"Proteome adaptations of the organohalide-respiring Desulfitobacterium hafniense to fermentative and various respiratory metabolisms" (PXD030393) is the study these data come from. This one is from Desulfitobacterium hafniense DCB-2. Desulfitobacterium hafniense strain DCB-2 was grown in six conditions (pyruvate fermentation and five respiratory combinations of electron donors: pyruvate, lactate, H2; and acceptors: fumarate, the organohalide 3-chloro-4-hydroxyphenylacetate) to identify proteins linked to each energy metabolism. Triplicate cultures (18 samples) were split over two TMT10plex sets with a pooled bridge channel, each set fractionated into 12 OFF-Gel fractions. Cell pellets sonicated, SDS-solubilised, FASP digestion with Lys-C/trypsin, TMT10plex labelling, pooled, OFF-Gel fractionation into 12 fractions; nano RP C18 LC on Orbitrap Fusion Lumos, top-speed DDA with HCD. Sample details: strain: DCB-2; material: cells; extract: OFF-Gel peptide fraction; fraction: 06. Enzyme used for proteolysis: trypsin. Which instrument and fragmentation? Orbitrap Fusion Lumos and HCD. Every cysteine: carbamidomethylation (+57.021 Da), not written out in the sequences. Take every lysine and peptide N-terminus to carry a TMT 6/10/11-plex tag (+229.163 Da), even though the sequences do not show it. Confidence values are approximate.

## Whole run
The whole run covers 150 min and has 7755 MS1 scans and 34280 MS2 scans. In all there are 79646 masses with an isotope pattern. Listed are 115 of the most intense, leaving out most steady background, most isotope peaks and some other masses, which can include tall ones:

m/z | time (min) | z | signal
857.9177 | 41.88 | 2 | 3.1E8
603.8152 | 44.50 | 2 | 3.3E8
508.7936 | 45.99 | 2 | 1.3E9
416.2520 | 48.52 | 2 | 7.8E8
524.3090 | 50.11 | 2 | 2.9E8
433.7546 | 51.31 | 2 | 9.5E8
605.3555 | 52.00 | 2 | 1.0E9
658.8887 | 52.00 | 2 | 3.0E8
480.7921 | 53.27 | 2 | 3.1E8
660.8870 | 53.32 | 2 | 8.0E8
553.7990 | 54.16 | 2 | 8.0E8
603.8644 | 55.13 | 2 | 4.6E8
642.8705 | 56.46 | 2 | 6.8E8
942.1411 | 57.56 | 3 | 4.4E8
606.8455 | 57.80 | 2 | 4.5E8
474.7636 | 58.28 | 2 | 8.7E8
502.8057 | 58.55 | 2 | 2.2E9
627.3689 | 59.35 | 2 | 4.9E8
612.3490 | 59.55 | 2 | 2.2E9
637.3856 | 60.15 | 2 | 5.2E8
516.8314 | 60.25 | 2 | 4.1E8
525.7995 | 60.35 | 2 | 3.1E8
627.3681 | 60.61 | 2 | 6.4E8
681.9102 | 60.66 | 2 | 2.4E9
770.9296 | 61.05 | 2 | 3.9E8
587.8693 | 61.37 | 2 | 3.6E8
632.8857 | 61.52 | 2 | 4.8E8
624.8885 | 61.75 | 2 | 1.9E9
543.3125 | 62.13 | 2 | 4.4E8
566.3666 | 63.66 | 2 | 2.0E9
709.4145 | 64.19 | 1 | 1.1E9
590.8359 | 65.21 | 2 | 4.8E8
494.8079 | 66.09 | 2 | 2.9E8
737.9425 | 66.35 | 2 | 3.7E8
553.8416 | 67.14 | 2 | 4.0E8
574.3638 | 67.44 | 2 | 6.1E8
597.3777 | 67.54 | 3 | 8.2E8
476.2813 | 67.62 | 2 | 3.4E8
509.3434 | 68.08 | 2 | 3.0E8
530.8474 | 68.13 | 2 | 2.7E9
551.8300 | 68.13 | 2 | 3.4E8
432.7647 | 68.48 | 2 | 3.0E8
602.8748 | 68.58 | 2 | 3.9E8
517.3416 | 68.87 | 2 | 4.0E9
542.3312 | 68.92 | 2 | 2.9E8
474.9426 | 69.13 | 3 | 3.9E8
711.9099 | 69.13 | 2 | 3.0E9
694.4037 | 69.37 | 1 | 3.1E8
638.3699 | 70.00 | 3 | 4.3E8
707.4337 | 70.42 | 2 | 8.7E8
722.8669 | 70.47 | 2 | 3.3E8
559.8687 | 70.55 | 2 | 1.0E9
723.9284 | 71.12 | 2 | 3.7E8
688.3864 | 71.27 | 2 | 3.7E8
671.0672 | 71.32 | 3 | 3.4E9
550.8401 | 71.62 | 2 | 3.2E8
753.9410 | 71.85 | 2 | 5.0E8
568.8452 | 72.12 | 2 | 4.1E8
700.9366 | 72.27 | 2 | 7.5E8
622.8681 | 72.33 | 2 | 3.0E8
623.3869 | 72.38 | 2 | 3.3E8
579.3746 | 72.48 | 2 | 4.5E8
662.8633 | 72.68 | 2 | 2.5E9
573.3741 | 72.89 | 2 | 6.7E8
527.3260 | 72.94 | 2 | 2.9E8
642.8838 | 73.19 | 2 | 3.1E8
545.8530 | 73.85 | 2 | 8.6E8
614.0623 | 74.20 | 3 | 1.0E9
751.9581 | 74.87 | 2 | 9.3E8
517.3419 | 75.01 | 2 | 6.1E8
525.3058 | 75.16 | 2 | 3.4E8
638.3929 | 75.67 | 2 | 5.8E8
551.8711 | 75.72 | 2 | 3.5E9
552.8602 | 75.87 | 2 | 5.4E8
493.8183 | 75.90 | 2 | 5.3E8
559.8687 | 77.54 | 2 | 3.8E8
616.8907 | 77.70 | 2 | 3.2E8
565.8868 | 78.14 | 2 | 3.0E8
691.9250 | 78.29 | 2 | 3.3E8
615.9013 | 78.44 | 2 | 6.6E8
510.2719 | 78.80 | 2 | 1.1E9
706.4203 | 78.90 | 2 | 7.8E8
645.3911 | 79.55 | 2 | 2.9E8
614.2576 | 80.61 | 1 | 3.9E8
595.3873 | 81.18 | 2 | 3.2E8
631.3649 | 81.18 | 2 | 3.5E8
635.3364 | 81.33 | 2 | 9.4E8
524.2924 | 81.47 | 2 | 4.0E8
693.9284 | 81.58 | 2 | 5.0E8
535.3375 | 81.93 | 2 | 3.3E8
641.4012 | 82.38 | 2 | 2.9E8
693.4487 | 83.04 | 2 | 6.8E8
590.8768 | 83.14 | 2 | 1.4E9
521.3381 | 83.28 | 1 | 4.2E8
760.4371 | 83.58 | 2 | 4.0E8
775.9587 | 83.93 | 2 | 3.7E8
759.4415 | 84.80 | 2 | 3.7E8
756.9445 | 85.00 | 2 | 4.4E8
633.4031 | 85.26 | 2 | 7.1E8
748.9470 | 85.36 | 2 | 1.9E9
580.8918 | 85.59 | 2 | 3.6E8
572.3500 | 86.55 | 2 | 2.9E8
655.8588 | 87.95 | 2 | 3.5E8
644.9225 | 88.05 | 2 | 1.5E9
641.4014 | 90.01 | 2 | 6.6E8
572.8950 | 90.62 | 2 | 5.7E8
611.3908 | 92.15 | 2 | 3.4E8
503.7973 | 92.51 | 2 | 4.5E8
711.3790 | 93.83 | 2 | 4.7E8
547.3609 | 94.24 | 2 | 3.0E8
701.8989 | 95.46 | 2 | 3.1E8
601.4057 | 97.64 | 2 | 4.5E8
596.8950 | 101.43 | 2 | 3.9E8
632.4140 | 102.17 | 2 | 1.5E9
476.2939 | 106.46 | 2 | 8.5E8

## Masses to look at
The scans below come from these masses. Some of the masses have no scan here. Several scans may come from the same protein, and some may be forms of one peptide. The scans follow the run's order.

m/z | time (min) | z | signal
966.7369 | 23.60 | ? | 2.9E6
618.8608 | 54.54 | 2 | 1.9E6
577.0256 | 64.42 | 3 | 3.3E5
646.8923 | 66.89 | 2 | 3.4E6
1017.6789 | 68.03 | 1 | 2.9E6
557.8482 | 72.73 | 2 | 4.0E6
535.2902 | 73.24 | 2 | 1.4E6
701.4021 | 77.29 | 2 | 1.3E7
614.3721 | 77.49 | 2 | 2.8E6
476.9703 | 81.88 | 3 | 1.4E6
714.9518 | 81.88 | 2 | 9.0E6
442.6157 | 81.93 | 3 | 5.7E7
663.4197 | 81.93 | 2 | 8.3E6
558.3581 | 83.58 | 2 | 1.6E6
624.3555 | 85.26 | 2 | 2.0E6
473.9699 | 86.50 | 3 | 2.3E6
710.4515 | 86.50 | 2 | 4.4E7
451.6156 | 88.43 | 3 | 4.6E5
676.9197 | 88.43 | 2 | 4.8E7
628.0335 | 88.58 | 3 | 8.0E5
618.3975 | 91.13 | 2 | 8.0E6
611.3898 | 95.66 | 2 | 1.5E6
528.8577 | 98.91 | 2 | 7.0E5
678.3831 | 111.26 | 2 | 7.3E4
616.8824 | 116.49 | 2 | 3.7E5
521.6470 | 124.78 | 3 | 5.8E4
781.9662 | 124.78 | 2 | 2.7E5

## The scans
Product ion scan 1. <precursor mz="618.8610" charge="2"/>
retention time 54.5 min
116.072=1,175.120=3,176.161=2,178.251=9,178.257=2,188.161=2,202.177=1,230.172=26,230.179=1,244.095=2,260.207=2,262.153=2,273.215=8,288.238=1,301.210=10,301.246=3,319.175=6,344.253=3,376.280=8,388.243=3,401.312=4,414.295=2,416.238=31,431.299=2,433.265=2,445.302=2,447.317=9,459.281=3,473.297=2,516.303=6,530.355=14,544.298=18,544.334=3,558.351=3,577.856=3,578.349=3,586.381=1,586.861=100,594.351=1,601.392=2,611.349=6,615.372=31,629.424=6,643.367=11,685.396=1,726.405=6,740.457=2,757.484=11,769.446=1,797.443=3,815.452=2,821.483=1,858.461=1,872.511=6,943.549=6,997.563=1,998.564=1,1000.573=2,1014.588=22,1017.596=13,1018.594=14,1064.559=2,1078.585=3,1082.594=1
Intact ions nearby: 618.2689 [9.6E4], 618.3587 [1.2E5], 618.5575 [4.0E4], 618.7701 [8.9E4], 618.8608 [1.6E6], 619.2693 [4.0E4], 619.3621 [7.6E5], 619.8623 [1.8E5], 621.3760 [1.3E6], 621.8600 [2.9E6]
Interpretation: ADQVM[Oxidation]AK (very high)
From: Putative anti-sigma regulatory factor, serine/threonine protein kinase (Dhaf_4432, B8FVN5)
Peak assignments: 230.172 -> cleaved tag, 273.215 -> a_1, 301.210 -> b_1, 376.280 -> y_1, 388.243 -> a_2, 416.238 -> b_2, 447.317 -> y_2, 516.303 -> a_3, 530.355 -> y_3-CH4SO, 544.298 -> b_3, 586.861 -> parent-CH4SO++, 594.351 -> y_3, 615.372 -> a_4, 629.424 -> y_4-CH4SO, 643.367 -> b_4, 726.405 -> b_5-CH4SO, 757.484 -> y_5-CH4SO, 797.443 -> b_6-CH4SO, 821.483 -> y_5, 872.511 -> y_6-CH4SO

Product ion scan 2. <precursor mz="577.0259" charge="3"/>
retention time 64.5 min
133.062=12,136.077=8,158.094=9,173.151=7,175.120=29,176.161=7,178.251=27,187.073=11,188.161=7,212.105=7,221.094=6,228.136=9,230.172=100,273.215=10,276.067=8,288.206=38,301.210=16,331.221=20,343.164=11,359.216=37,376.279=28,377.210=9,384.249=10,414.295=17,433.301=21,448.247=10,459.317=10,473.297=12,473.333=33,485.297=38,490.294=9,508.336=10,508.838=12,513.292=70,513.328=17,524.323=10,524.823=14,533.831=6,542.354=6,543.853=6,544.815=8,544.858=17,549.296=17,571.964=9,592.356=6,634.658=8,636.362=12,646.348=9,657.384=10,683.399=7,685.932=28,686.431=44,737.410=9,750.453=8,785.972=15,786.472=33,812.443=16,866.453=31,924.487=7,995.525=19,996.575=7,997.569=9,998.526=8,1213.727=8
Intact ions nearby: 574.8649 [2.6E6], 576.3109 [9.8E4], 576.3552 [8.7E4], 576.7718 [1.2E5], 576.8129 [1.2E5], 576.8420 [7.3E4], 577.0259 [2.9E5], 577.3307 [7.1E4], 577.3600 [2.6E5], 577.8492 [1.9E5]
Interpretation: EPNLESKPK (very high)
From: Major facilitator superfamily MFS_1 (Dhaf_3226, B8G1J2)
Peak assignments: 230.172 -> cleaved tag, 331.221 -> a_1, 359.216 -> b_1, 376.279 -> y_1, 459.317 -> y_4++, 473.333 -> y_2, 683.399 -> b_4, 685.932 -> y_8++, 686.431 -> y_8++ M+1, 812.443 -> b_5

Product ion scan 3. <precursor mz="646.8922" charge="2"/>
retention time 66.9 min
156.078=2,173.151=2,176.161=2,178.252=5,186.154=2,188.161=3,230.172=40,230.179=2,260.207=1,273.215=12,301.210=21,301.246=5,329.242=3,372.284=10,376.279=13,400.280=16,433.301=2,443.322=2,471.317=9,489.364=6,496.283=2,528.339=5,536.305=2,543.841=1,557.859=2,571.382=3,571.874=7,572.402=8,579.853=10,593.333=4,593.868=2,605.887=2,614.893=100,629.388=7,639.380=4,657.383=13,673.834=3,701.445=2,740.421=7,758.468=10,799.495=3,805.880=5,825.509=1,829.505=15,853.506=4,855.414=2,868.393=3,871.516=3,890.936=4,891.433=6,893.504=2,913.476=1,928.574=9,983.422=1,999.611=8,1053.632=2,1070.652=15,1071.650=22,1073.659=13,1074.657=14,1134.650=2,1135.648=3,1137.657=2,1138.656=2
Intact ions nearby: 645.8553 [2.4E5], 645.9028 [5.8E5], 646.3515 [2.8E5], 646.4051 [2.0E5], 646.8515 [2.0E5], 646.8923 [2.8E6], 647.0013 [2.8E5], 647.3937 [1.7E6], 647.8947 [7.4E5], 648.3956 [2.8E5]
Interpretation: AVAGEM[Oxidation]LK (very high)
From: Cell envelope-related transcriptional attenuator (Dhaf_4100, B8FTL7)
Peak assignments: 230.172 -> cleaved tag, 273.215 -> a_1, 301.210 -> b_1, 372.284 -> a_2, 376.279 -> y_1, 400.280 -> b_2, 443.322 -> a_3, 471.317 -> b_3, 489.364 -> y_2, 528.339 -> b_4, 572.402 -> y_3-CH4SO, 614.893 -> parent-CH4SO++, 629.388 -> a_5, 657.383 -> b_5, 701.445 -> y_4-CH4SO, 740.421 -> b_6-CH4SO, 758.468 -> y_5-CH4SO, 829.505 -> y_6-CH4SO, 853.506 -> b_7-CH4SO, 893.504 -> y_6, 928.574 -> y_7-CH4SO

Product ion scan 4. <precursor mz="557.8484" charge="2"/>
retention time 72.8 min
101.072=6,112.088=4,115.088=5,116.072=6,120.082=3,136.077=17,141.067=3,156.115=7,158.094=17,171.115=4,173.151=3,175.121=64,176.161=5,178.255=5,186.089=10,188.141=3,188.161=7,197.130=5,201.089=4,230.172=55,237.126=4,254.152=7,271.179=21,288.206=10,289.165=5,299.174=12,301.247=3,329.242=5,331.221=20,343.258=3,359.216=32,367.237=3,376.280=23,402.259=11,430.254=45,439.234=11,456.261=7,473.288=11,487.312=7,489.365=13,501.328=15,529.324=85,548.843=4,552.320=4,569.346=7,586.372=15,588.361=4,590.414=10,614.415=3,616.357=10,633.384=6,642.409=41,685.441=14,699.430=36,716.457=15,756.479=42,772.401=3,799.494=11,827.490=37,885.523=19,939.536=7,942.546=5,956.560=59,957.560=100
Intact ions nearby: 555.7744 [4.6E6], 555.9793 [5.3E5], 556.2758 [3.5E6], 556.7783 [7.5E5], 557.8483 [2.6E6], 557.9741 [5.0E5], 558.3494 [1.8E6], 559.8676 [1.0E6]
Interpretation: EAVIGQLR (very high)
From: Chain A, iron Centre cytochrome c protein (Dhaf_3269, B8G2D7)
Peak assignments: 101.072 -> imm(Q), 112.088 -> imm(R-NH3), 158.094 -> y_1-NH3, 171.115 -> int AV, 175.121 -> y_1, 186.089 -> int GQ, 230.172 -> cleaved tag, 271.179 -> y_2-NH3, 288.206 -> y_2, 299.174 -> int IGQ, 331.221 -> a_1, 359.216 -> b_1, 402.259 -> a_2, 430.254 -> b_2, 456.261 -> y_4-NH3, 473.288 -> y_4, 501.328 -> a_3, 529.324 -> b_3, 548.843 -> parent-H2O++, 569.346 -> y_5-NH3, 586.372 -> y_5, 614.415 -> a_4, 642.409 -> b_4, 685.441 -> y_6, 699.430 -> b_5, 756.479 -> y_7, 799.494 -> a_6, 827.490 -> b_6

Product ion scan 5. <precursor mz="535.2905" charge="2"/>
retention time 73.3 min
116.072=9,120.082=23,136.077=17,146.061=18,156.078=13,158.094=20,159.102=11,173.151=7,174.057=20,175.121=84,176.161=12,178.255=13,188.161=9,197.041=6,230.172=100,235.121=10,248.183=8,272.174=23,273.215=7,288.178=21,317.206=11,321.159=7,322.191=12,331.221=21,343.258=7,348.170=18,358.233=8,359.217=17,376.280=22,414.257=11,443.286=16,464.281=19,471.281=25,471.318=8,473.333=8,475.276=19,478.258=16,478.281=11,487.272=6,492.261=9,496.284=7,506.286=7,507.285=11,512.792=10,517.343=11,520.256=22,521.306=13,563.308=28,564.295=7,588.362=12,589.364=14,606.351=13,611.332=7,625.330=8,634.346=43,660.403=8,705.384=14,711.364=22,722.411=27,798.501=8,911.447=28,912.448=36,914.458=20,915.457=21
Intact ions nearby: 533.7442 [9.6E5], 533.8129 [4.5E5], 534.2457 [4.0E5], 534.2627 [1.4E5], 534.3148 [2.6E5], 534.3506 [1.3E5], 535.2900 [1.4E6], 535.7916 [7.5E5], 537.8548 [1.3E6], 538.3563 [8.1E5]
Interpretation: EFGAAW[Trp->Kynurenin]R (high)
From: Phenylalanine--tRNA ligase beta subunit (pheT, B8G0L9)
Peak assignments: 120.082 -> imm(F), 158.094 -> y_1-NH3, 175.121 -> y_1, 230.172 -> cleaved tag, 331.221 -> a_1, 348.170 -> y_2-NH3, 359.217 -> b_1, 506.286 -> b_2, 563.308 -> b_3, 564.295 -> y_5, 606.351 -> a_4, 634.346 -> b_4, 705.384 -> b_5, 711.364 -> y_6

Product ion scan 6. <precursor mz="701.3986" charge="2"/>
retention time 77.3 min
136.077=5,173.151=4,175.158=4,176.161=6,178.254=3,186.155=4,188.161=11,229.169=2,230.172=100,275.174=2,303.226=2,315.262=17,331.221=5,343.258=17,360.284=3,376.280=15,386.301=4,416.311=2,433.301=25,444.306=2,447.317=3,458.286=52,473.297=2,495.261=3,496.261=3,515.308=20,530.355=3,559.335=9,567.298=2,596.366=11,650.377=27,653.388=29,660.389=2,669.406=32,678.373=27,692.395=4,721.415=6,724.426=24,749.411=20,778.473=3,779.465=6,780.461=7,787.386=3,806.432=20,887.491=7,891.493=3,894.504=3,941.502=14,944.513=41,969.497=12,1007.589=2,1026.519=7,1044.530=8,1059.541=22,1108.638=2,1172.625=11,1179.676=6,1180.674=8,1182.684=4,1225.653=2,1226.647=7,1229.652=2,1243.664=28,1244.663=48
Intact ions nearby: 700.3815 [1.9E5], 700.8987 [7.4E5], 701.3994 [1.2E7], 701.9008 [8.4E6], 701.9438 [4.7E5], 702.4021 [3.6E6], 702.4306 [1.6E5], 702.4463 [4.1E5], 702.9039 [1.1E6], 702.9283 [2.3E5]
Interpretation: LDGYAGYGK (very high)
From: Chain A, iron Centre cytochrome c protein (Dhaf_3269, B8G2D7)
Peak assignments: 136.077 -> imm(Y), 230.172 -> cleaved tag, 315.262 -> a_1, 343.258 -> b_1, 376.280 -> y_1, 433.301 -> y_2, 458.286 -> b_2, 515.308 -> b_3, 596.366 -> y_3, 650.377 -> a_4, 653.388 -> y_4, 678.373 -> b_4, 692.395 -> parent-H2O++, 721.415 -> a_5, 724.426 -> y_5, 749.411 -> b_5, 806.432 -> b_6, 887.491 -> y_6, 941.502 -> a_7, 944.513 -> y_7, 969.497 -> b_7, 1026.519 -> b_8, 1059.541 -> y_8

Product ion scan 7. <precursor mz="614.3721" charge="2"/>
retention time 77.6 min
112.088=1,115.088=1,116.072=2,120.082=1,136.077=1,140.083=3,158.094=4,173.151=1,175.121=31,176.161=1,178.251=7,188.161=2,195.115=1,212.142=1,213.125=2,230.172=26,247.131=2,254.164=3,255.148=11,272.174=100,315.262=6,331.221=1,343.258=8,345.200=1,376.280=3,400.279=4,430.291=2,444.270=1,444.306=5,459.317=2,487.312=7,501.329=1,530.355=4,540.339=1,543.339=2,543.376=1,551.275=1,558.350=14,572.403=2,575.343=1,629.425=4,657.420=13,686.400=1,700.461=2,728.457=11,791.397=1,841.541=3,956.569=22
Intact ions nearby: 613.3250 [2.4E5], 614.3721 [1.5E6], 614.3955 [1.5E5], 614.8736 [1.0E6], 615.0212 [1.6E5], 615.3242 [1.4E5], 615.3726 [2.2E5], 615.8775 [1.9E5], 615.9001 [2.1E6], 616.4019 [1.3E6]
Interpretation: IGSAVAIDPR (very high)
From: Peptidoglycan glycosyltransferase (Dhaf_3845, B8FS73)
Peak assignments: 112.088 -> imm(R-NH3), 158.094 -> y_1-NH3, 175.121 -> y_1, 230.172 -> cleaved tag, 254.164 -> y_2-H2O, 255.148 -> y_2-NH3, 272.174 -> y_2, 315.262 -> a_1, 343.258 -> b_1, 400.279 -> b_2, 459.317 -> a_3, 487.312 -> b_3, 530.355 -> a_4, 540.339 -> b_4-H2O, 558.350 -> b_4, 629.425 -> a_5, 657.420 -> b_5, 700.461 -> a_6, 728.457 -> b_6, 841.541 -> b_7, 956.569 -> b_8

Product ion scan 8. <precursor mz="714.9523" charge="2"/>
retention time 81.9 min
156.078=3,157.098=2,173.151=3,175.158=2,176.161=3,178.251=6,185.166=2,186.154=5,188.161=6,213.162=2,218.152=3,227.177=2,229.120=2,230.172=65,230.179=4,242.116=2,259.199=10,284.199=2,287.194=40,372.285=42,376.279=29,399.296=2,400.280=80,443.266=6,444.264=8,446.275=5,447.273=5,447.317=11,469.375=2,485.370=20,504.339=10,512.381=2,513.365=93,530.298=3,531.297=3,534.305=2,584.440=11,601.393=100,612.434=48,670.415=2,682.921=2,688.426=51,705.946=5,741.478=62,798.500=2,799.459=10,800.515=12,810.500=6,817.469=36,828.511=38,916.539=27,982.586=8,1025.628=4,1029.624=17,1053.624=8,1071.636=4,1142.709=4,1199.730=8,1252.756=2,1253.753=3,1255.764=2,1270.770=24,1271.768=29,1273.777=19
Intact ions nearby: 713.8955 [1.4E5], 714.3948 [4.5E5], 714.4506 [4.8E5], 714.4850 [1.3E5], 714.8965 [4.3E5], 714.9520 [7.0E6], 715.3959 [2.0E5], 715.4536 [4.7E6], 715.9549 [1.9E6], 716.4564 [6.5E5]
Interpretation: GLLVESPGAK (very high)
From: Asparagine--tRNA ligase (asnS, Q24MK1)
Peak assignments: 185.166 -> int LV-CO, 213.162 -> int LV, 227.177 -> int LL, 229.120 -> int VE, 230.172 -> cleaved tag, 242.116 -> int SPG, 259.199 -> a_1, 287.194 -> b_1, 372.285 -> a_2, 376.279 -> y_1, 400.280 -> b_2, 447.317 -> y_2, 485.370 -> a_3, 504.339 -> y_3, 513.365 -> b_3, 584.440 -> a_4, 601.393 -> y_4, 612.434 -> b_4, 670.415 -> y_5-H2O, 688.426 -> y_5, 705.946 -> parent-H2O++, 741.478 -> b_5, 799.459 -> y_6-H2O, 800.515 -> a_6, 810.500 -> b_6-H2O, 817.469 -> y_6, 828.511 -> b_6, 916.539 -> y_7, 982.586 -> b_8, 1025.628 -> a_9, 1029.624 -> y_8, 1053.624 -> b_9, 1142.709 -> y_9

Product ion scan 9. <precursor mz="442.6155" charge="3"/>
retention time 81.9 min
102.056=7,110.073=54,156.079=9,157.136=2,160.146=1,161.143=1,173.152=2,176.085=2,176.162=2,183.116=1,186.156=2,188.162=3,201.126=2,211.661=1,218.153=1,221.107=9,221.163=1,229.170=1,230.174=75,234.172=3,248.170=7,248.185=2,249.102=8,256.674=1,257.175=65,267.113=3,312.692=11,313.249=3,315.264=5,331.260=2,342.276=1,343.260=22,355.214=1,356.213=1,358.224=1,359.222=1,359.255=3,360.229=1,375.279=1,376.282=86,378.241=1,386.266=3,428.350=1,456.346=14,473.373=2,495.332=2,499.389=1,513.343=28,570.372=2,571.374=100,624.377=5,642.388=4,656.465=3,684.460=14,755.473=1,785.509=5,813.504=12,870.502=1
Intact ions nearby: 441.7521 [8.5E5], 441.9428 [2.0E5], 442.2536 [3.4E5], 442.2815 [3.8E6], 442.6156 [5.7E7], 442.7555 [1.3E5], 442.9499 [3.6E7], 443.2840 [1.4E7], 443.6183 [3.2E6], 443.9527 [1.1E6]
Interpretation: ILDLEHK (very high)
From: Glyceraldehyde-3-phosphate dehydrogenase (Dhaf_2756, B8FWG9)
Peak assignments: 102.056 -> imm(E), 110.073 -> imm(H), 230.174 -> cleaved tag, 249.102 -> int EH-H2O, 257.175 -> y_2++, 267.113 -> int EH, 312.692 -> y_3-H2O++, 315.264 -> a_1, 343.260 -> b_1, 359.255 -> y_1-NH3, 376.282 -> y_1, 378.241 -> y_4++, 428.350 -> a_2, 456.346 -> b_2, 495.332 -> y_2-H2O, 513.343 -> y_2, 571.374 -> b_3, 624.377 -> y_3-H2O, 642.388 -> y_3, 656.465 -> a_4, 684.460 -> b_4, 755.473 -> y_4, 785.509 -> a_5, 813.504 -> b_5, 870.502 -> y_5

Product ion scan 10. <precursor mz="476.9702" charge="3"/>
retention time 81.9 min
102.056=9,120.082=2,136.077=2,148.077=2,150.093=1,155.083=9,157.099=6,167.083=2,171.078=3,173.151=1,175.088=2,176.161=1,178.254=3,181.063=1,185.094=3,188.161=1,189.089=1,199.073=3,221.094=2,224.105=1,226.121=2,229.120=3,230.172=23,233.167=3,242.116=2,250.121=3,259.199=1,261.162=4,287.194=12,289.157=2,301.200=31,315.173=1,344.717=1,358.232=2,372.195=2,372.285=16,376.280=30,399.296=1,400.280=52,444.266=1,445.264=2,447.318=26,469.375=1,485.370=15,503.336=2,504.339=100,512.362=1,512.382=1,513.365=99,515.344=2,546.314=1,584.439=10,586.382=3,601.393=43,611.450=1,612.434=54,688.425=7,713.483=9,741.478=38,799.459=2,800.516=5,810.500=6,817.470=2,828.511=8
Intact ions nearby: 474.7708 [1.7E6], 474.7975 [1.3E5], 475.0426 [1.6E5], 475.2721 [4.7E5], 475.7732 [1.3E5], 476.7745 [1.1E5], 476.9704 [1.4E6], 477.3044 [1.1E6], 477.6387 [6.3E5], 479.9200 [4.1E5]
Same neutral mass as scan 8, in a different charge state and at about the same time. The peaks in common include that scan's b_5, b_6, y_1, y_2, y_3, y_4, y_5 and y_6.
Interpretation: GLLVESPGAK (very high)
From: Asparagine--tRNA ligase (asnS, Q24MK1)
Peak assignments: 102.056 -> imm(E), 155.083 -> int PG, 157.099 -> int SP-CO, 167.083 -> int SP-H2O, 185.094 -> int SP, 224.105 -> int SPG-H2O, 226.121 -> int PGA, 229.120 -> int VE, 230.172 -> cleaved tag, 242.116 -> int SPG, 259.199 -> a_1, 287.194 -> b_1, 301.200 -> y_4++, 344.717 -> y_5++, 372.285 -> a_2, 376.280 -> y_1, 400.280 -> b_2, 447.318 -> y_2, 485.370 -> a_3, 504.339 -> y_3, 513.365 -> b_3, 584.439 -> a_4, 601.393 -> y_4, 612.434 -> b_4, 688.425 -> y_5, 713.483 -> a_5, 741.478 -> b_5, 799.459 -> y_6-H2O, 800.516 -> a_6, 810.500 -> b_6-H2O, 817.470 -> y_6, 828.511 -> b_6

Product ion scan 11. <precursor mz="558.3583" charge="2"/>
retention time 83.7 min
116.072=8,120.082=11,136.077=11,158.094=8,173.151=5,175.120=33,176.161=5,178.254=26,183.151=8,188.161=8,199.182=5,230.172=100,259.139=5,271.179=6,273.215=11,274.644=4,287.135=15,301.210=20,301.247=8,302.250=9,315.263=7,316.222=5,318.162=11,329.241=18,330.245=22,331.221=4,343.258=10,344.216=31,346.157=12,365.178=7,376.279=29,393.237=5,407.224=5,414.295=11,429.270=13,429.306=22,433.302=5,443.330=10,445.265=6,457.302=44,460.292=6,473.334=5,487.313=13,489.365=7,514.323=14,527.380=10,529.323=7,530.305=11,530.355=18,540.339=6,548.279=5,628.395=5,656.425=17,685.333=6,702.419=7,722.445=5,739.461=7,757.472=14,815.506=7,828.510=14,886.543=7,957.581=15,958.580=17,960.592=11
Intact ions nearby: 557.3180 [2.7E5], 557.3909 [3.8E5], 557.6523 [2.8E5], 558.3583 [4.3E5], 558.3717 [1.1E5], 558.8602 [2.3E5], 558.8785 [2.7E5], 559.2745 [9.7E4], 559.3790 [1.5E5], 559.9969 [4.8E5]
Interpretation: AIIETALR (very high)
From: Peptidoglycan glycosyltransferase (Dhaf_3845, B8FS73)
Peak assignments: 158.094 -> y_1-NH3, 175.120 -> y_1, 230.172 -> cleaved tag, 271.179 -> y_2-NH3, 273.215 -> a_1, 301.210 -> b_1, 414.295 -> b_2, 460.292 -> y_4, 527.380 -> b_3, 656.425 -> b_4, 702.419 -> y_6, 739.461 -> b_5-H2O, 757.472 -> b_5, 815.506 -> y_7, 828.510 -> b_6

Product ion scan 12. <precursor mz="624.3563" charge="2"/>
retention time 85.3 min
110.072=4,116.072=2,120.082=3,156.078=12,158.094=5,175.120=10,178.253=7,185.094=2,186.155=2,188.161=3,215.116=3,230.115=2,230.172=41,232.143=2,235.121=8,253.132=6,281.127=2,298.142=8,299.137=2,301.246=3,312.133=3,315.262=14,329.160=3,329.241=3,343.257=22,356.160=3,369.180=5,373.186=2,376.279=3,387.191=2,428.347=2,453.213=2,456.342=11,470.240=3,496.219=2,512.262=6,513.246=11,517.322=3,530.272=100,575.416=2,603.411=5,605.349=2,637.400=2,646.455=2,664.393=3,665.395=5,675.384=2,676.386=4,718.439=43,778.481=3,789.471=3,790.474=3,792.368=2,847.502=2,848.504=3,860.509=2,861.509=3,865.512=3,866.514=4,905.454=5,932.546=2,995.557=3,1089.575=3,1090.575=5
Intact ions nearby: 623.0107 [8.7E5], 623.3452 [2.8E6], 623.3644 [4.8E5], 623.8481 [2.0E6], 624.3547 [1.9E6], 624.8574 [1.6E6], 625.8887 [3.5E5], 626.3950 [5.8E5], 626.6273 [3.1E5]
Interpretation: IIFDPSNGR (very high)
From: Uncharacterized protein (Dhaf_1428, B8FNV8)
Peak assignments: 120.082 -> imm(F), 158.094 -> y_1-NH3, 175.120 -> y_1, 185.094 -> int PS, 215.116 -> y_2-NH3, 230.172 -> cleaved tag, 232.143 -> y_2, 281.127 -> int PSN-H2O, 299.137 -> int PSN, 315.262 -> a_1, 329.160 -> y_3-NH3, 343.257 -> b_1, 356.160 -> int PSNG, 428.347 -> a_2, 456.342 -> b_2, 512.262 -> y_5-H2O, 513.246 -> y_5-NH3, 530.272 -> y_5, 575.416 -> a_3, 603.411 -> b_3, 718.439 -> b_4, 792.368 -> y_7, 905.454 -> y_8

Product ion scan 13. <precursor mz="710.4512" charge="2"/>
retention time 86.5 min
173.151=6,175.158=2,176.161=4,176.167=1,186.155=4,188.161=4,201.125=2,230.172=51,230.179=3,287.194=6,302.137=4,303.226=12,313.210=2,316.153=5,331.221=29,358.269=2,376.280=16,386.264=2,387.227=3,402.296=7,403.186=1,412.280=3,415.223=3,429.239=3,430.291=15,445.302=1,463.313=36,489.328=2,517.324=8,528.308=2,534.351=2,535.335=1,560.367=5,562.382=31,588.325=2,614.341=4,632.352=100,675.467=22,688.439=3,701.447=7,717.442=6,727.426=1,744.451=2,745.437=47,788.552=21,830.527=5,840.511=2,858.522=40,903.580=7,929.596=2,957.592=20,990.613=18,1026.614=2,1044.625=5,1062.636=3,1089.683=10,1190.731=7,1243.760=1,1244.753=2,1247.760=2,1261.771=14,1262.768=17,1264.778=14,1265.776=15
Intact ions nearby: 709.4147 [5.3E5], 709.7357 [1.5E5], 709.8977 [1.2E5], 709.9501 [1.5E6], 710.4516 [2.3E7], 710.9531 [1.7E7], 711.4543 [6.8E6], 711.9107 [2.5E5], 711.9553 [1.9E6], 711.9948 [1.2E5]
Interpretation: TVSDIIVSK (very high)
From: Binding-protein-dependent transport systems inner membrane component (Dhaf_3020, B8FZY2)
Peak assignments: 230.172 -> cleaved tag, 302.137 -> int VSD, 303.226 -> a_1, 316.153 -> int SDI, 331.221 -> b_1, 358.269 -> y_1-H2O, 376.280 -> y_1, 386.264 -> y_5-NH3++, 402.296 -> a_2, 412.280 -> b_2-H2O, 415.223 -> int VSDI, 429.239 -> int SDII, 430.291 -> b_2, 445.302 -> y_2-H2O, 463.313 -> y_2, 489.328 -> a_3, 517.324 -> b_3, 562.382 -> y_3, 614.341 -> b_4-H2O, 632.352 -> b_4, 675.467 -> y_4, 701.447 -> parent-H2O++, 717.442 -> a_5, 727.426 -> b_5-H2O, 745.437 -> b_5, 788.552 -> y_5, 830.527 -> a_6, 840.511 -> b_6-H2O, 858.522 -> b_6, 903.580 -> y_6, 929.596 -> a_7, 957.592 -> b_7, 990.613 -> y_7, 1026.614 -> b_8-H2O, 1044.625 -> b_8, 1089.683 -> y_8

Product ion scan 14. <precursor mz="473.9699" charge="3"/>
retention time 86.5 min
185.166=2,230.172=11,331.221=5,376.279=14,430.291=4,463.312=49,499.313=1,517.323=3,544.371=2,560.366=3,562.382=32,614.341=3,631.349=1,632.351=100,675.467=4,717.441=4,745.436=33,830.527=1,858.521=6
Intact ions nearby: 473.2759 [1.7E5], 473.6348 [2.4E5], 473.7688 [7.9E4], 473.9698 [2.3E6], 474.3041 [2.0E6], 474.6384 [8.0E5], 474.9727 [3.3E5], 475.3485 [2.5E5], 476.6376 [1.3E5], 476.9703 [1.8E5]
The same neutral mass as scan 13, in a different charge state and at about the same time. Recurring here: that scan's b_3, b_4, b_5, b_6, y_1, y_2, y_3 and y_4.
Interpretation: TVSDIIVSK (very high)
From: Binding-protein-dependent transport systems inner membrane component (Dhaf_3020, B8FZY2)
Peak assignments: 230.172 -> cleaved tag, 331.221 -> b_1, 376.279 -> y_1, 430.291 -> b_2, 463.312 -> y_2, 499.313 -> b_3-H2O, 517.323 -> b_3, 544.371 -> y_3-H2O, 562.382 -> y_3, 614.341 -> b_4-H2O, 632.351 -> b_4, 675.467 -> y_4, 717.441 -> a_5, 745.436 -> b_5, 830.527 -> a_6, 858.521 -> b_6

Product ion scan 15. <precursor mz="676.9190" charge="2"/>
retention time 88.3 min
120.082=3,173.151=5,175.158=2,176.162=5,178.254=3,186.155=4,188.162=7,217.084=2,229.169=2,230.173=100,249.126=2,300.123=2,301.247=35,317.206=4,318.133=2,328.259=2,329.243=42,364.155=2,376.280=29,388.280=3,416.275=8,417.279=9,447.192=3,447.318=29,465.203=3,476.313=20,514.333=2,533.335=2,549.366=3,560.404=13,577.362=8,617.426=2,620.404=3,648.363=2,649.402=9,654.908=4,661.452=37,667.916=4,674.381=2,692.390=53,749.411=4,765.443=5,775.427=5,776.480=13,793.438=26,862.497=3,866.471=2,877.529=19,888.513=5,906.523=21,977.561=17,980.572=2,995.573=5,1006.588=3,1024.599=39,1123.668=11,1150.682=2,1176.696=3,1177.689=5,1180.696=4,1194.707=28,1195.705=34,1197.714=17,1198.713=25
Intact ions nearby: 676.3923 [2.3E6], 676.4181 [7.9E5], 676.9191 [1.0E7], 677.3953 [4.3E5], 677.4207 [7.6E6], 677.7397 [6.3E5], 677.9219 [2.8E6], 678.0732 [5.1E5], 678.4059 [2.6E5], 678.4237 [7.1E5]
Interpretation: VFTDTLAK (very high)
From: Aspartate--tRNA(Asp/Asn) ligase (aspS, B8FQR6)
Peak assignments: 120.082 -> imm(F), 217.084 -> int TD, 230.173 -> cleaved tag, 249.126 -> int FT, 300.123 -> int TDT-H2O, 301.247 -> a_1, 318.133 -> int TDT, 329.243 -> b_1, 364.155 -> int FTD, 376.280 -> y_1, 447.318 -> y_2, 465.203 -> int FTDT, 476.313 -> b_2, 549.366 -> a_3, 560.404 -> y_3, 577.362 -> b_3, 661.452 -> y_4, 667.916 -> parent-H2O++, 674.381 -> b_4-H2O, 692.390 -> b_4, 765.443 -> a_5, 775.427 -> b_5-H2O, 776.480 -> y_5, 793.438 -> b_5, 877.529 -> y_6, 888.513 -> b_6-H2O, 906.523 -> b_6, 977.561 -> b_7, 1006.588 -> y_7-H2O, 1024.599 -> y_7

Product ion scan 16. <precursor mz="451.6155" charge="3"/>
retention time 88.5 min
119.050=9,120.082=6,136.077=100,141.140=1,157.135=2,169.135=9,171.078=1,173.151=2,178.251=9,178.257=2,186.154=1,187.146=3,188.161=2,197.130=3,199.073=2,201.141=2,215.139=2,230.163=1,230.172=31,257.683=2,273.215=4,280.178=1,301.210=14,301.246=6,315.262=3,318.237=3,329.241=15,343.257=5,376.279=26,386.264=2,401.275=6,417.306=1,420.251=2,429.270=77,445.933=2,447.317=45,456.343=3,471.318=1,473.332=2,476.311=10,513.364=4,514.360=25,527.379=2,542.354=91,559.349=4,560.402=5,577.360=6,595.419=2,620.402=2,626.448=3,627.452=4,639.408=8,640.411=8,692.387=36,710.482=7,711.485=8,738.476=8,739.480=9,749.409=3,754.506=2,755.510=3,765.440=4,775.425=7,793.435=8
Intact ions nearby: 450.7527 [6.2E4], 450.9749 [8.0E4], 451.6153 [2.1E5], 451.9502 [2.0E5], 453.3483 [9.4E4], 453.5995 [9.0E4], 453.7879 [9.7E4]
The same neutral mass as scan 15, in a different charge state and at about the same time. The peaks in common include that scan's b_1, b_2, b_3, b_4, b_5, y_1, y_2 and y_3.
Interpretation: VFTDTLAK (very high)
From: Aspartate--tRNA(Asp/Asn) ligase (aspS, B8FQR6)
Peak assignments: 120.082 -> imm(F), 230.172 -> cleaved tag, 301.246 -> a_1, 329.241 -> b_1, 376.279 -> y_1, 447.317 -> y_2, 476.311 -> b_2, 559.349 -> b_3-H2O, 560.402 -> y_3, 577.360 -> b_3, 692.387 -> b_4, 765.440 -> a_5, 775.425 -> b_5-H2O, 793.435 -> b_5

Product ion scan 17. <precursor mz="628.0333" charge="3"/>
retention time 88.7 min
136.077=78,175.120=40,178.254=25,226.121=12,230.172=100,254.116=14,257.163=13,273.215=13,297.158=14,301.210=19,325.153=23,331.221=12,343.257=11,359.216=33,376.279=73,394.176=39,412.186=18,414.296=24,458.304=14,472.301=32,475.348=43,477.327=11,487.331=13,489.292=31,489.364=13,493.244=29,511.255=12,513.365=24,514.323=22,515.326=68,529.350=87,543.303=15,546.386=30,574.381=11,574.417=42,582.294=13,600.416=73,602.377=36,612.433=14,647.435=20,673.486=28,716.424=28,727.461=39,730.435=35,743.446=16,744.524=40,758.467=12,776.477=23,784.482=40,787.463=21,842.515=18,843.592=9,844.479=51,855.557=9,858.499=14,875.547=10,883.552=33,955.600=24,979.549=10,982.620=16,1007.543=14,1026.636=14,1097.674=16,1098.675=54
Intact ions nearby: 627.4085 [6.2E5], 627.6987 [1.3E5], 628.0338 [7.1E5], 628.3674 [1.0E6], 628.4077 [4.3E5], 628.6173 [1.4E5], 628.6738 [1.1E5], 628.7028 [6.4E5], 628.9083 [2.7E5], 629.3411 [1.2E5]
Interpretation: TTGLQNYVETGIK (very high)
From: Diadenylate cyclase (dacA, B8FX09)
Peak assignments: 136.077 -> imm(Y), 230.172 -> cleaved tag, 331.221 -> b_1, 376.279 -> y_1, 489.292 -> b_3, 489.364 -> y_2, 546.386 -> y_3, 574.381 -> a_4, 602.377 -> b_4, 647.435 -> y_4, 730.435 -> b_5, 758.467 -> y_5-H2O, 776.477 -> y_5, 844.479 -> b_6, 875.547 -> y_6, 979.549 -> a_7, 1007.543 -> b_7
Likely co-fragmented peptide: ALVVDGVVVR [z=2] - 175.120 -> y_1, 414.296 -> b_2, 513.365 -> b_3, 529.350 -> y_5, 612.433 -> b_4, 727.461 -> b_5, 743.446 -> y_7, 784.482 -> b_6, 842.515 -> y_8, 883.552 -> b_7, 955.600 -> y_9, 982.620 -> b_8

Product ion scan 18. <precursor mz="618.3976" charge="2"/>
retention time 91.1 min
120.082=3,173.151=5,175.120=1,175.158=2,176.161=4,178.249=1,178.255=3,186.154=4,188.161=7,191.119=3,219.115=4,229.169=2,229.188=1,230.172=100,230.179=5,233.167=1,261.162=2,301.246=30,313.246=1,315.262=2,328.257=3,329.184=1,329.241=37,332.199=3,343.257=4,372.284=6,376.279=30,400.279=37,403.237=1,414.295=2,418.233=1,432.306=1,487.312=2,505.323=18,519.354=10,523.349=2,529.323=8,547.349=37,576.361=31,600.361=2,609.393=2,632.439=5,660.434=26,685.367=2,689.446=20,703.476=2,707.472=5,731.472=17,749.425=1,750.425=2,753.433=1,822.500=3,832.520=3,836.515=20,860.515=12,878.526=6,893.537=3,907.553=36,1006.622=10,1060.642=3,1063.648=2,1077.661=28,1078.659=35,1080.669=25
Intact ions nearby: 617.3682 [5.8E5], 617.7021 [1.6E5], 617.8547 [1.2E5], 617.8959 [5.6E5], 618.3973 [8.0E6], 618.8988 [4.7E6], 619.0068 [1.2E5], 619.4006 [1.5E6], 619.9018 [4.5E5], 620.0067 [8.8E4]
Interpretation: VAFLAEK (very high)
From: Glyceraldehyde-3-phosphate dehydrogenase (Dhaf_2756, B8FWG9)
Peak assignments: 120.082 -> imm(F), 191.119 -> int AF-CO, 219.115 -> int AF, 230.172 -> cleaved tag, 233.167 -> int FL-CO, 261.162 -> int FL, 301.246 -> a_1, 329.241 -> b_1, 332.199 -> int AFL, 372.284 -> a_2, 376.279 -> y_1, 400.279 -> b_2, 403.237 -> int AFLA, 487.312 -> y_2-H2O, 505.323 -> y_2, 519.354 -> a_3, 547.349 -> b_3, 576.361 -> y_3, 609.393 -> parent-H2O++, 632.439 -> a_4, 660.434 -> b_4, 689.446 -> y_4, 703.476 -> a_5, 731.472 -> b_5, 832.520 -> a_6, 836.515 -> y_5, 860.515 -> b_6, 907.553 -> y_6

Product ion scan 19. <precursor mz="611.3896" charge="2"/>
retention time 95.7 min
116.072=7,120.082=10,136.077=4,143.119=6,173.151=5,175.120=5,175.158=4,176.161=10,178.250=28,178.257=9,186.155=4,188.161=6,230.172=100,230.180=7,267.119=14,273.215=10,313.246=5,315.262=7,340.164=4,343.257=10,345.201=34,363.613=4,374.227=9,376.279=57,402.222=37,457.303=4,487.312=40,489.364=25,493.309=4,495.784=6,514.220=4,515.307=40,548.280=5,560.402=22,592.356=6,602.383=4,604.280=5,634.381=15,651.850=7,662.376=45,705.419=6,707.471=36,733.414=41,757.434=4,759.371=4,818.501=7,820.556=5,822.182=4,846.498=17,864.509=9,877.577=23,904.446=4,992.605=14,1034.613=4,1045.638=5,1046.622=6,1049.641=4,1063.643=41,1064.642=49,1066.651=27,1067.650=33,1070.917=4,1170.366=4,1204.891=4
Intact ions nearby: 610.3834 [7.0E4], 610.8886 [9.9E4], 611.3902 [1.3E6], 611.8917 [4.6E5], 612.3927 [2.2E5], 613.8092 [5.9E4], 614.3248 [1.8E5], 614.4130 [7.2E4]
Interpretation: DGIFALK (very high)
From: Dockerin type 1 (Dhaf_2307, B8FTA4)
Peak assignments: 120.082 -> imm(F), 230.172 -> cleaved tag, 345.201 -> b_1, 374.227 -> a_2, 376.279 -> y_1, 402.222 -> b_2, 487.312 -> a_3, 489.364 -> y_2, 515.307 -> b_3, 560.402 -> y_3, 602.383 -> parent-H2O++, 634.381 -> a_4, 662.376 -> b_4, 705.419 -> a_5, 707.471 -> y_4, 733.414 -> b_5, 818.501 -> a_6, 820.556 -> y_5, 846.498 -> b_6, 877.577 -> y_6

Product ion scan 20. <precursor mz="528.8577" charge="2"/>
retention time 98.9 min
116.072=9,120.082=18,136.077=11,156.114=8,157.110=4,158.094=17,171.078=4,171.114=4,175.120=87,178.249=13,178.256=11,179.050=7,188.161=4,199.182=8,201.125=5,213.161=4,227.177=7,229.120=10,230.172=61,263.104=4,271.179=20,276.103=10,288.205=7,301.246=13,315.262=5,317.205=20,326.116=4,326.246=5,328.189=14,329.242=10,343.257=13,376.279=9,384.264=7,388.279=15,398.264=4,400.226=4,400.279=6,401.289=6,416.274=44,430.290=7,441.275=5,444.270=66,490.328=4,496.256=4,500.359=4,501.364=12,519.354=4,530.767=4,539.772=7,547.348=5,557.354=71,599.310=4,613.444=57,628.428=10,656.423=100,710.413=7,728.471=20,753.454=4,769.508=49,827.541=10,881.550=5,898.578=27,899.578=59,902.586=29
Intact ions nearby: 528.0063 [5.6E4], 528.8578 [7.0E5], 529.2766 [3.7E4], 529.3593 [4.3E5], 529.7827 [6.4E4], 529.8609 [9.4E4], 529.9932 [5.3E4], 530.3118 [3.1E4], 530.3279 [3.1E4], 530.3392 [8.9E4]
Interpretation: VDLVILR (very high)
From: OmpA/MotB domain protein (Dhaf_4200, B8FTW5)
Peak assignments: 157.110 -> y_1-H2O, 158.094 -> y_1-NH3, 175.120 -> y_1, 199.182 -> int IL-CO, 201.125 -> int DL-CO, 213.161 -> int LV, 227.177 -> int IL, 229.120 -> int DL, 230.172 -> cleaved tag, 271.179 -> y_2-NH3, 288.205 -> y_2, 301.246 -> a_1, 326.246 -> int LVI, 328.189 -> int DLV, 329.242 -> b_1, 384.264 -> y_3-NH3, 401.289 -> y_3, 416.274 -> a_2, 441.275 -> int DLVI, 444.270 -> b_2, 500.359 -> y_4, 557.354 -> b_3, 613.444 -> y_5, 628.428 -> a_4, 656.423 -> b_4, 728.471 -> y_6, 769.508 -> b_5

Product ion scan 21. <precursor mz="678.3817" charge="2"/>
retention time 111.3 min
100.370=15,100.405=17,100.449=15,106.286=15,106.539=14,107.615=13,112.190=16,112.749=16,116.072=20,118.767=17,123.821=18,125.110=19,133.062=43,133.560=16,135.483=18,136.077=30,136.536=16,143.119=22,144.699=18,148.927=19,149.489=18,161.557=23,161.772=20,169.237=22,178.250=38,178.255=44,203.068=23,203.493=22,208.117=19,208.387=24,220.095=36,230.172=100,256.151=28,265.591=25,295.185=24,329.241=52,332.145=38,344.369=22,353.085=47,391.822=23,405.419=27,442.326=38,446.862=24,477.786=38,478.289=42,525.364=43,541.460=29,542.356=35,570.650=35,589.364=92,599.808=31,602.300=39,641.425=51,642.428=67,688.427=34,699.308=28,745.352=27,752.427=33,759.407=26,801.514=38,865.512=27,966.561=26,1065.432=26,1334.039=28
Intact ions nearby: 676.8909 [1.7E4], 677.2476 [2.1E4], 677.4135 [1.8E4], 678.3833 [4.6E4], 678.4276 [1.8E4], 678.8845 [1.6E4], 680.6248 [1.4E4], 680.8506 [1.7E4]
Interpretation: VIM[Oxidation]YLTGISN (very high)
From: Asparagine--tRNA ligase (asnS, Q24MK1)
Peak assignments: 133.062 -> y_1, 136.077 -> imm(Y), 203.068 -> y_2-NH3, 220.095 -> y_2, 230.172 -> cleaved tag, 329.241 -> b_1, 442.326 -> b_2, 525.364 -> b_3-CH4SO, 589.364 -> b_3, 688.427 -> b_4-CH4SO, 752.427 -> b_4, 801.514 -> b_5-CH4SO, 865.512 -> b_5, 966.561 -> b_6

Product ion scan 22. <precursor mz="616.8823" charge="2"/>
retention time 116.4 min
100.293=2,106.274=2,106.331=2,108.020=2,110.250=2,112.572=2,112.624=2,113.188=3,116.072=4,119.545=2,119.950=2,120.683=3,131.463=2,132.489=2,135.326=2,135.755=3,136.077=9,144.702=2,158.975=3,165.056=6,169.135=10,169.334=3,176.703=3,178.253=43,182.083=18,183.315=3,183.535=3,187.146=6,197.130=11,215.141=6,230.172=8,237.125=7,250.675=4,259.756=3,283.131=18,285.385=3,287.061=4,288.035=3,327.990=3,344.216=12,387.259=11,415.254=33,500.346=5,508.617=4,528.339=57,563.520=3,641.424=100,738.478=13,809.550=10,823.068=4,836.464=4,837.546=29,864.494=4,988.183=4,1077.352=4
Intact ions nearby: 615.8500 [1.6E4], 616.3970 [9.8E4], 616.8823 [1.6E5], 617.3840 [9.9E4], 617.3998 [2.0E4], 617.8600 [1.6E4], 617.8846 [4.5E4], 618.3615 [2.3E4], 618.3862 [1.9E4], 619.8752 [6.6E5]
Interpretation: NAILPVITY (very high)
From: Binding-protein-dependent transport systems inner membrane component (Dhaf_3020, B8FZY2)
Peak assignments: 136.077 -> imm(Y), 169.135 -> int PV-CO, 182.083 -> y_1, 187.146 -> int IT-CO, 197.130 -> int PV, 215.141 -> int IT, 230.172 -> cleaved tag, 283.131 -> y_2, 344.216 -> b_1, 387.259 -> a_2, 415.254 -> b_2, 500.346 -> a_3, 528.339 -> b_3, 641.424 -> b_4, 738.478 -> b_5, 809.550 -> a_6, 837.546 -> b_6

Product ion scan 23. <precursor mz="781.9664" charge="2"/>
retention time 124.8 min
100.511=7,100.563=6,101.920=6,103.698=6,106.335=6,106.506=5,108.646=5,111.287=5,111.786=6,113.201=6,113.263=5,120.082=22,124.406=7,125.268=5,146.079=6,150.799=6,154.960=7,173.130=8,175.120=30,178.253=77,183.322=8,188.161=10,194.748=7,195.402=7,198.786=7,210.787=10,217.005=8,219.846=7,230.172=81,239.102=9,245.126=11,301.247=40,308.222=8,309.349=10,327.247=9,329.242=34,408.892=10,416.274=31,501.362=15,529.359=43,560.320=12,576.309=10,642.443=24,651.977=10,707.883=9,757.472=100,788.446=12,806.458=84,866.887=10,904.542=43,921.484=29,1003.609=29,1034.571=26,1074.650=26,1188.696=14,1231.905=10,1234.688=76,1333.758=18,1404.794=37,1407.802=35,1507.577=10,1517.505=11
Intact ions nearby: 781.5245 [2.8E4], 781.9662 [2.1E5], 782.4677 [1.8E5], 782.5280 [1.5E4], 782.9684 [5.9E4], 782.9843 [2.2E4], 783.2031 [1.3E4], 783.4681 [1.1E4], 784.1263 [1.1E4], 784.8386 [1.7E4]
Interpretation: VSLIDFVANLSR (very high)
From: Glyceraldehyde-3-phosphate dehydrogenase (Dhaf_2756, B8FWG9)
Peak assignments: 120.082 -> imm(F), 175.120 -> y_1, 230.172 -> cleaved tag, 245.126 -> y_2-NH3, 301.247 -> a_1, 329.242 -> b_1, 416.274 -> b_2, 501.362 -> a_3, 529.359 -> b_3, 560.320 -> y_5, 642.443 -> b_4, 757.472 -> b_5, 788.446 -> y_7-H2O, 806.458 -> y_7, 904.542 -> b_6, 921.484 -> y_8, 1003.609 -> b_7, 1034.571 -> y_9, 1074.650 -> b_8, 1188.696 -> b_9, 1234.688 -> y_11

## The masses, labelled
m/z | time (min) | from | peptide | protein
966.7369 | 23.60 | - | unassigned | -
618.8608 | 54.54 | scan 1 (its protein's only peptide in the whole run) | ADQVM[Oxidation]AK | Putative anti-sigma regulatory factor, serine/threonine protein kinase (B8FVN5) (rests on one peptide)
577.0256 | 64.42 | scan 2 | EPNLESKPK | Major facilitator superfamily MFS_1 (B8G1J2)
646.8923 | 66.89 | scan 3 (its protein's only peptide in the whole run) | AVAGEM[Oxidation]LK | Cell envelope-related transcriptional attenuator (B8FTL7) (rests on one peptide)
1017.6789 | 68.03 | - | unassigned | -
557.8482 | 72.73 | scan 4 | EAVIGQLR | Chain A, iron Centre cytochrome c protein (B8G2D7)
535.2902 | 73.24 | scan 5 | EFGAAW[Trp->Kynurenin]R | pheT
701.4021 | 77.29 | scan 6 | LDGYAGYGK | Chain A, iron Centre cytochrome c protein (B8G2D7)
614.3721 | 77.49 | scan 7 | IGSAVAIDPR | Peptidoglycan glycosyltransferase (B8FS73)
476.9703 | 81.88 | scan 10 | GLLVESPGAK | asnS
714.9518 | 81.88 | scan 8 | GLLVESPGAK | asnS
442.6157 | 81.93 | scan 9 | ILDLEHK | Glyceraldehyde-3-phosphate dehydrogenase (B8FWG9)
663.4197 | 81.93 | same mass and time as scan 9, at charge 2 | ILDLEHK | Glyceraldehyde-3-phosphate dehydrogenase (B8FWG9)
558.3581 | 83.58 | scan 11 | AIIETALR | Peptidoglycan glycosyltransferase (B8FS73)
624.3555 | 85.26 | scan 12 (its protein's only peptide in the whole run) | IIFDPSNGR | Uncharacterized protein (B8FNV8) (rests on one peptide)
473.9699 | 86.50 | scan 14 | TVSDIIVSK | Binding-protein-dependent transport systems inner membrane component (B8FZY2)
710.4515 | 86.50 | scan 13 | TVSDIIVSK | Binding-protein-dependent transport systems inner membrane component (B8FZY2)
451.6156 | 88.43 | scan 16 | VFTDTLAK | aspS
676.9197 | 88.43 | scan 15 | VFTDTLAK | aspS
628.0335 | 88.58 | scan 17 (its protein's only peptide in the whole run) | TTGLQNYVETGIK | dacA (rests on one peptide)
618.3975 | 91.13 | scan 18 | VAFLAEK | Glyceraldehyde-3-phosphate dehydrogenase (B8FWG9)
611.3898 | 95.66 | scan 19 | DGIFALK | Dockerin type 1 (B8FTA4)
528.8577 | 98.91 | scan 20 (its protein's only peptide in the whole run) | VDLVILR | OmpA/MotB domain protein (B8FTW5) (rests on one peptide)
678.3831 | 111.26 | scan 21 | VIM[Oxidation]YLTGISN | asnS
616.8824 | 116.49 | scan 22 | NAILPVITY | Binding-protein-dependent transport systems inner membrane component (B8FZY2)
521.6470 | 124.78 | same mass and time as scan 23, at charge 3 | VSLIDFVANLSR | Glyceraldehyde-3-phosphate dehydrogenase (B8FWG9)
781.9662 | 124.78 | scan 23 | VSLIDFVANLSR | Glyceraldehyde-3-phosphate dehydrogenase (B8FWG9)

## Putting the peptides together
- Scans 4 and 6: 2 peptides of Chain A, iron Centre cytochrome c protein (Dhaf_3269, B8G2D7). These scans cover residues 65-73 and 82-89 of its 281 residues.
- Scans 7 and 11: 2 peptides of Peptidoglycan glycosyltransferase (Dhaf_3845, B8FS73). These scans cover residues 152-161 and 458-465 of its 472 residues.
- Scans 8, 10 and 21: 2 peptides of Asparagine--tRNA ligase (asnS, Q24MK1). These scans cover residues 77-86 and 438-447 of its 463 residues.
- Scans 9, 18 and 23: 3 peptides of Glyceraldehyde-3-phosphate dehydrogenase (Dhaf_2756, B8FWG9). These scans cover residues 73-79, 188-194 and 240-251 of its 336 residues.
- Scans 13, 14 and 22: 2 peptides of Binding-protein-dependent transport systems inner membrane component (Dhaf_3020, B8FZY2). These scans cover residues 85-93 and 225-233 of its 305 residues.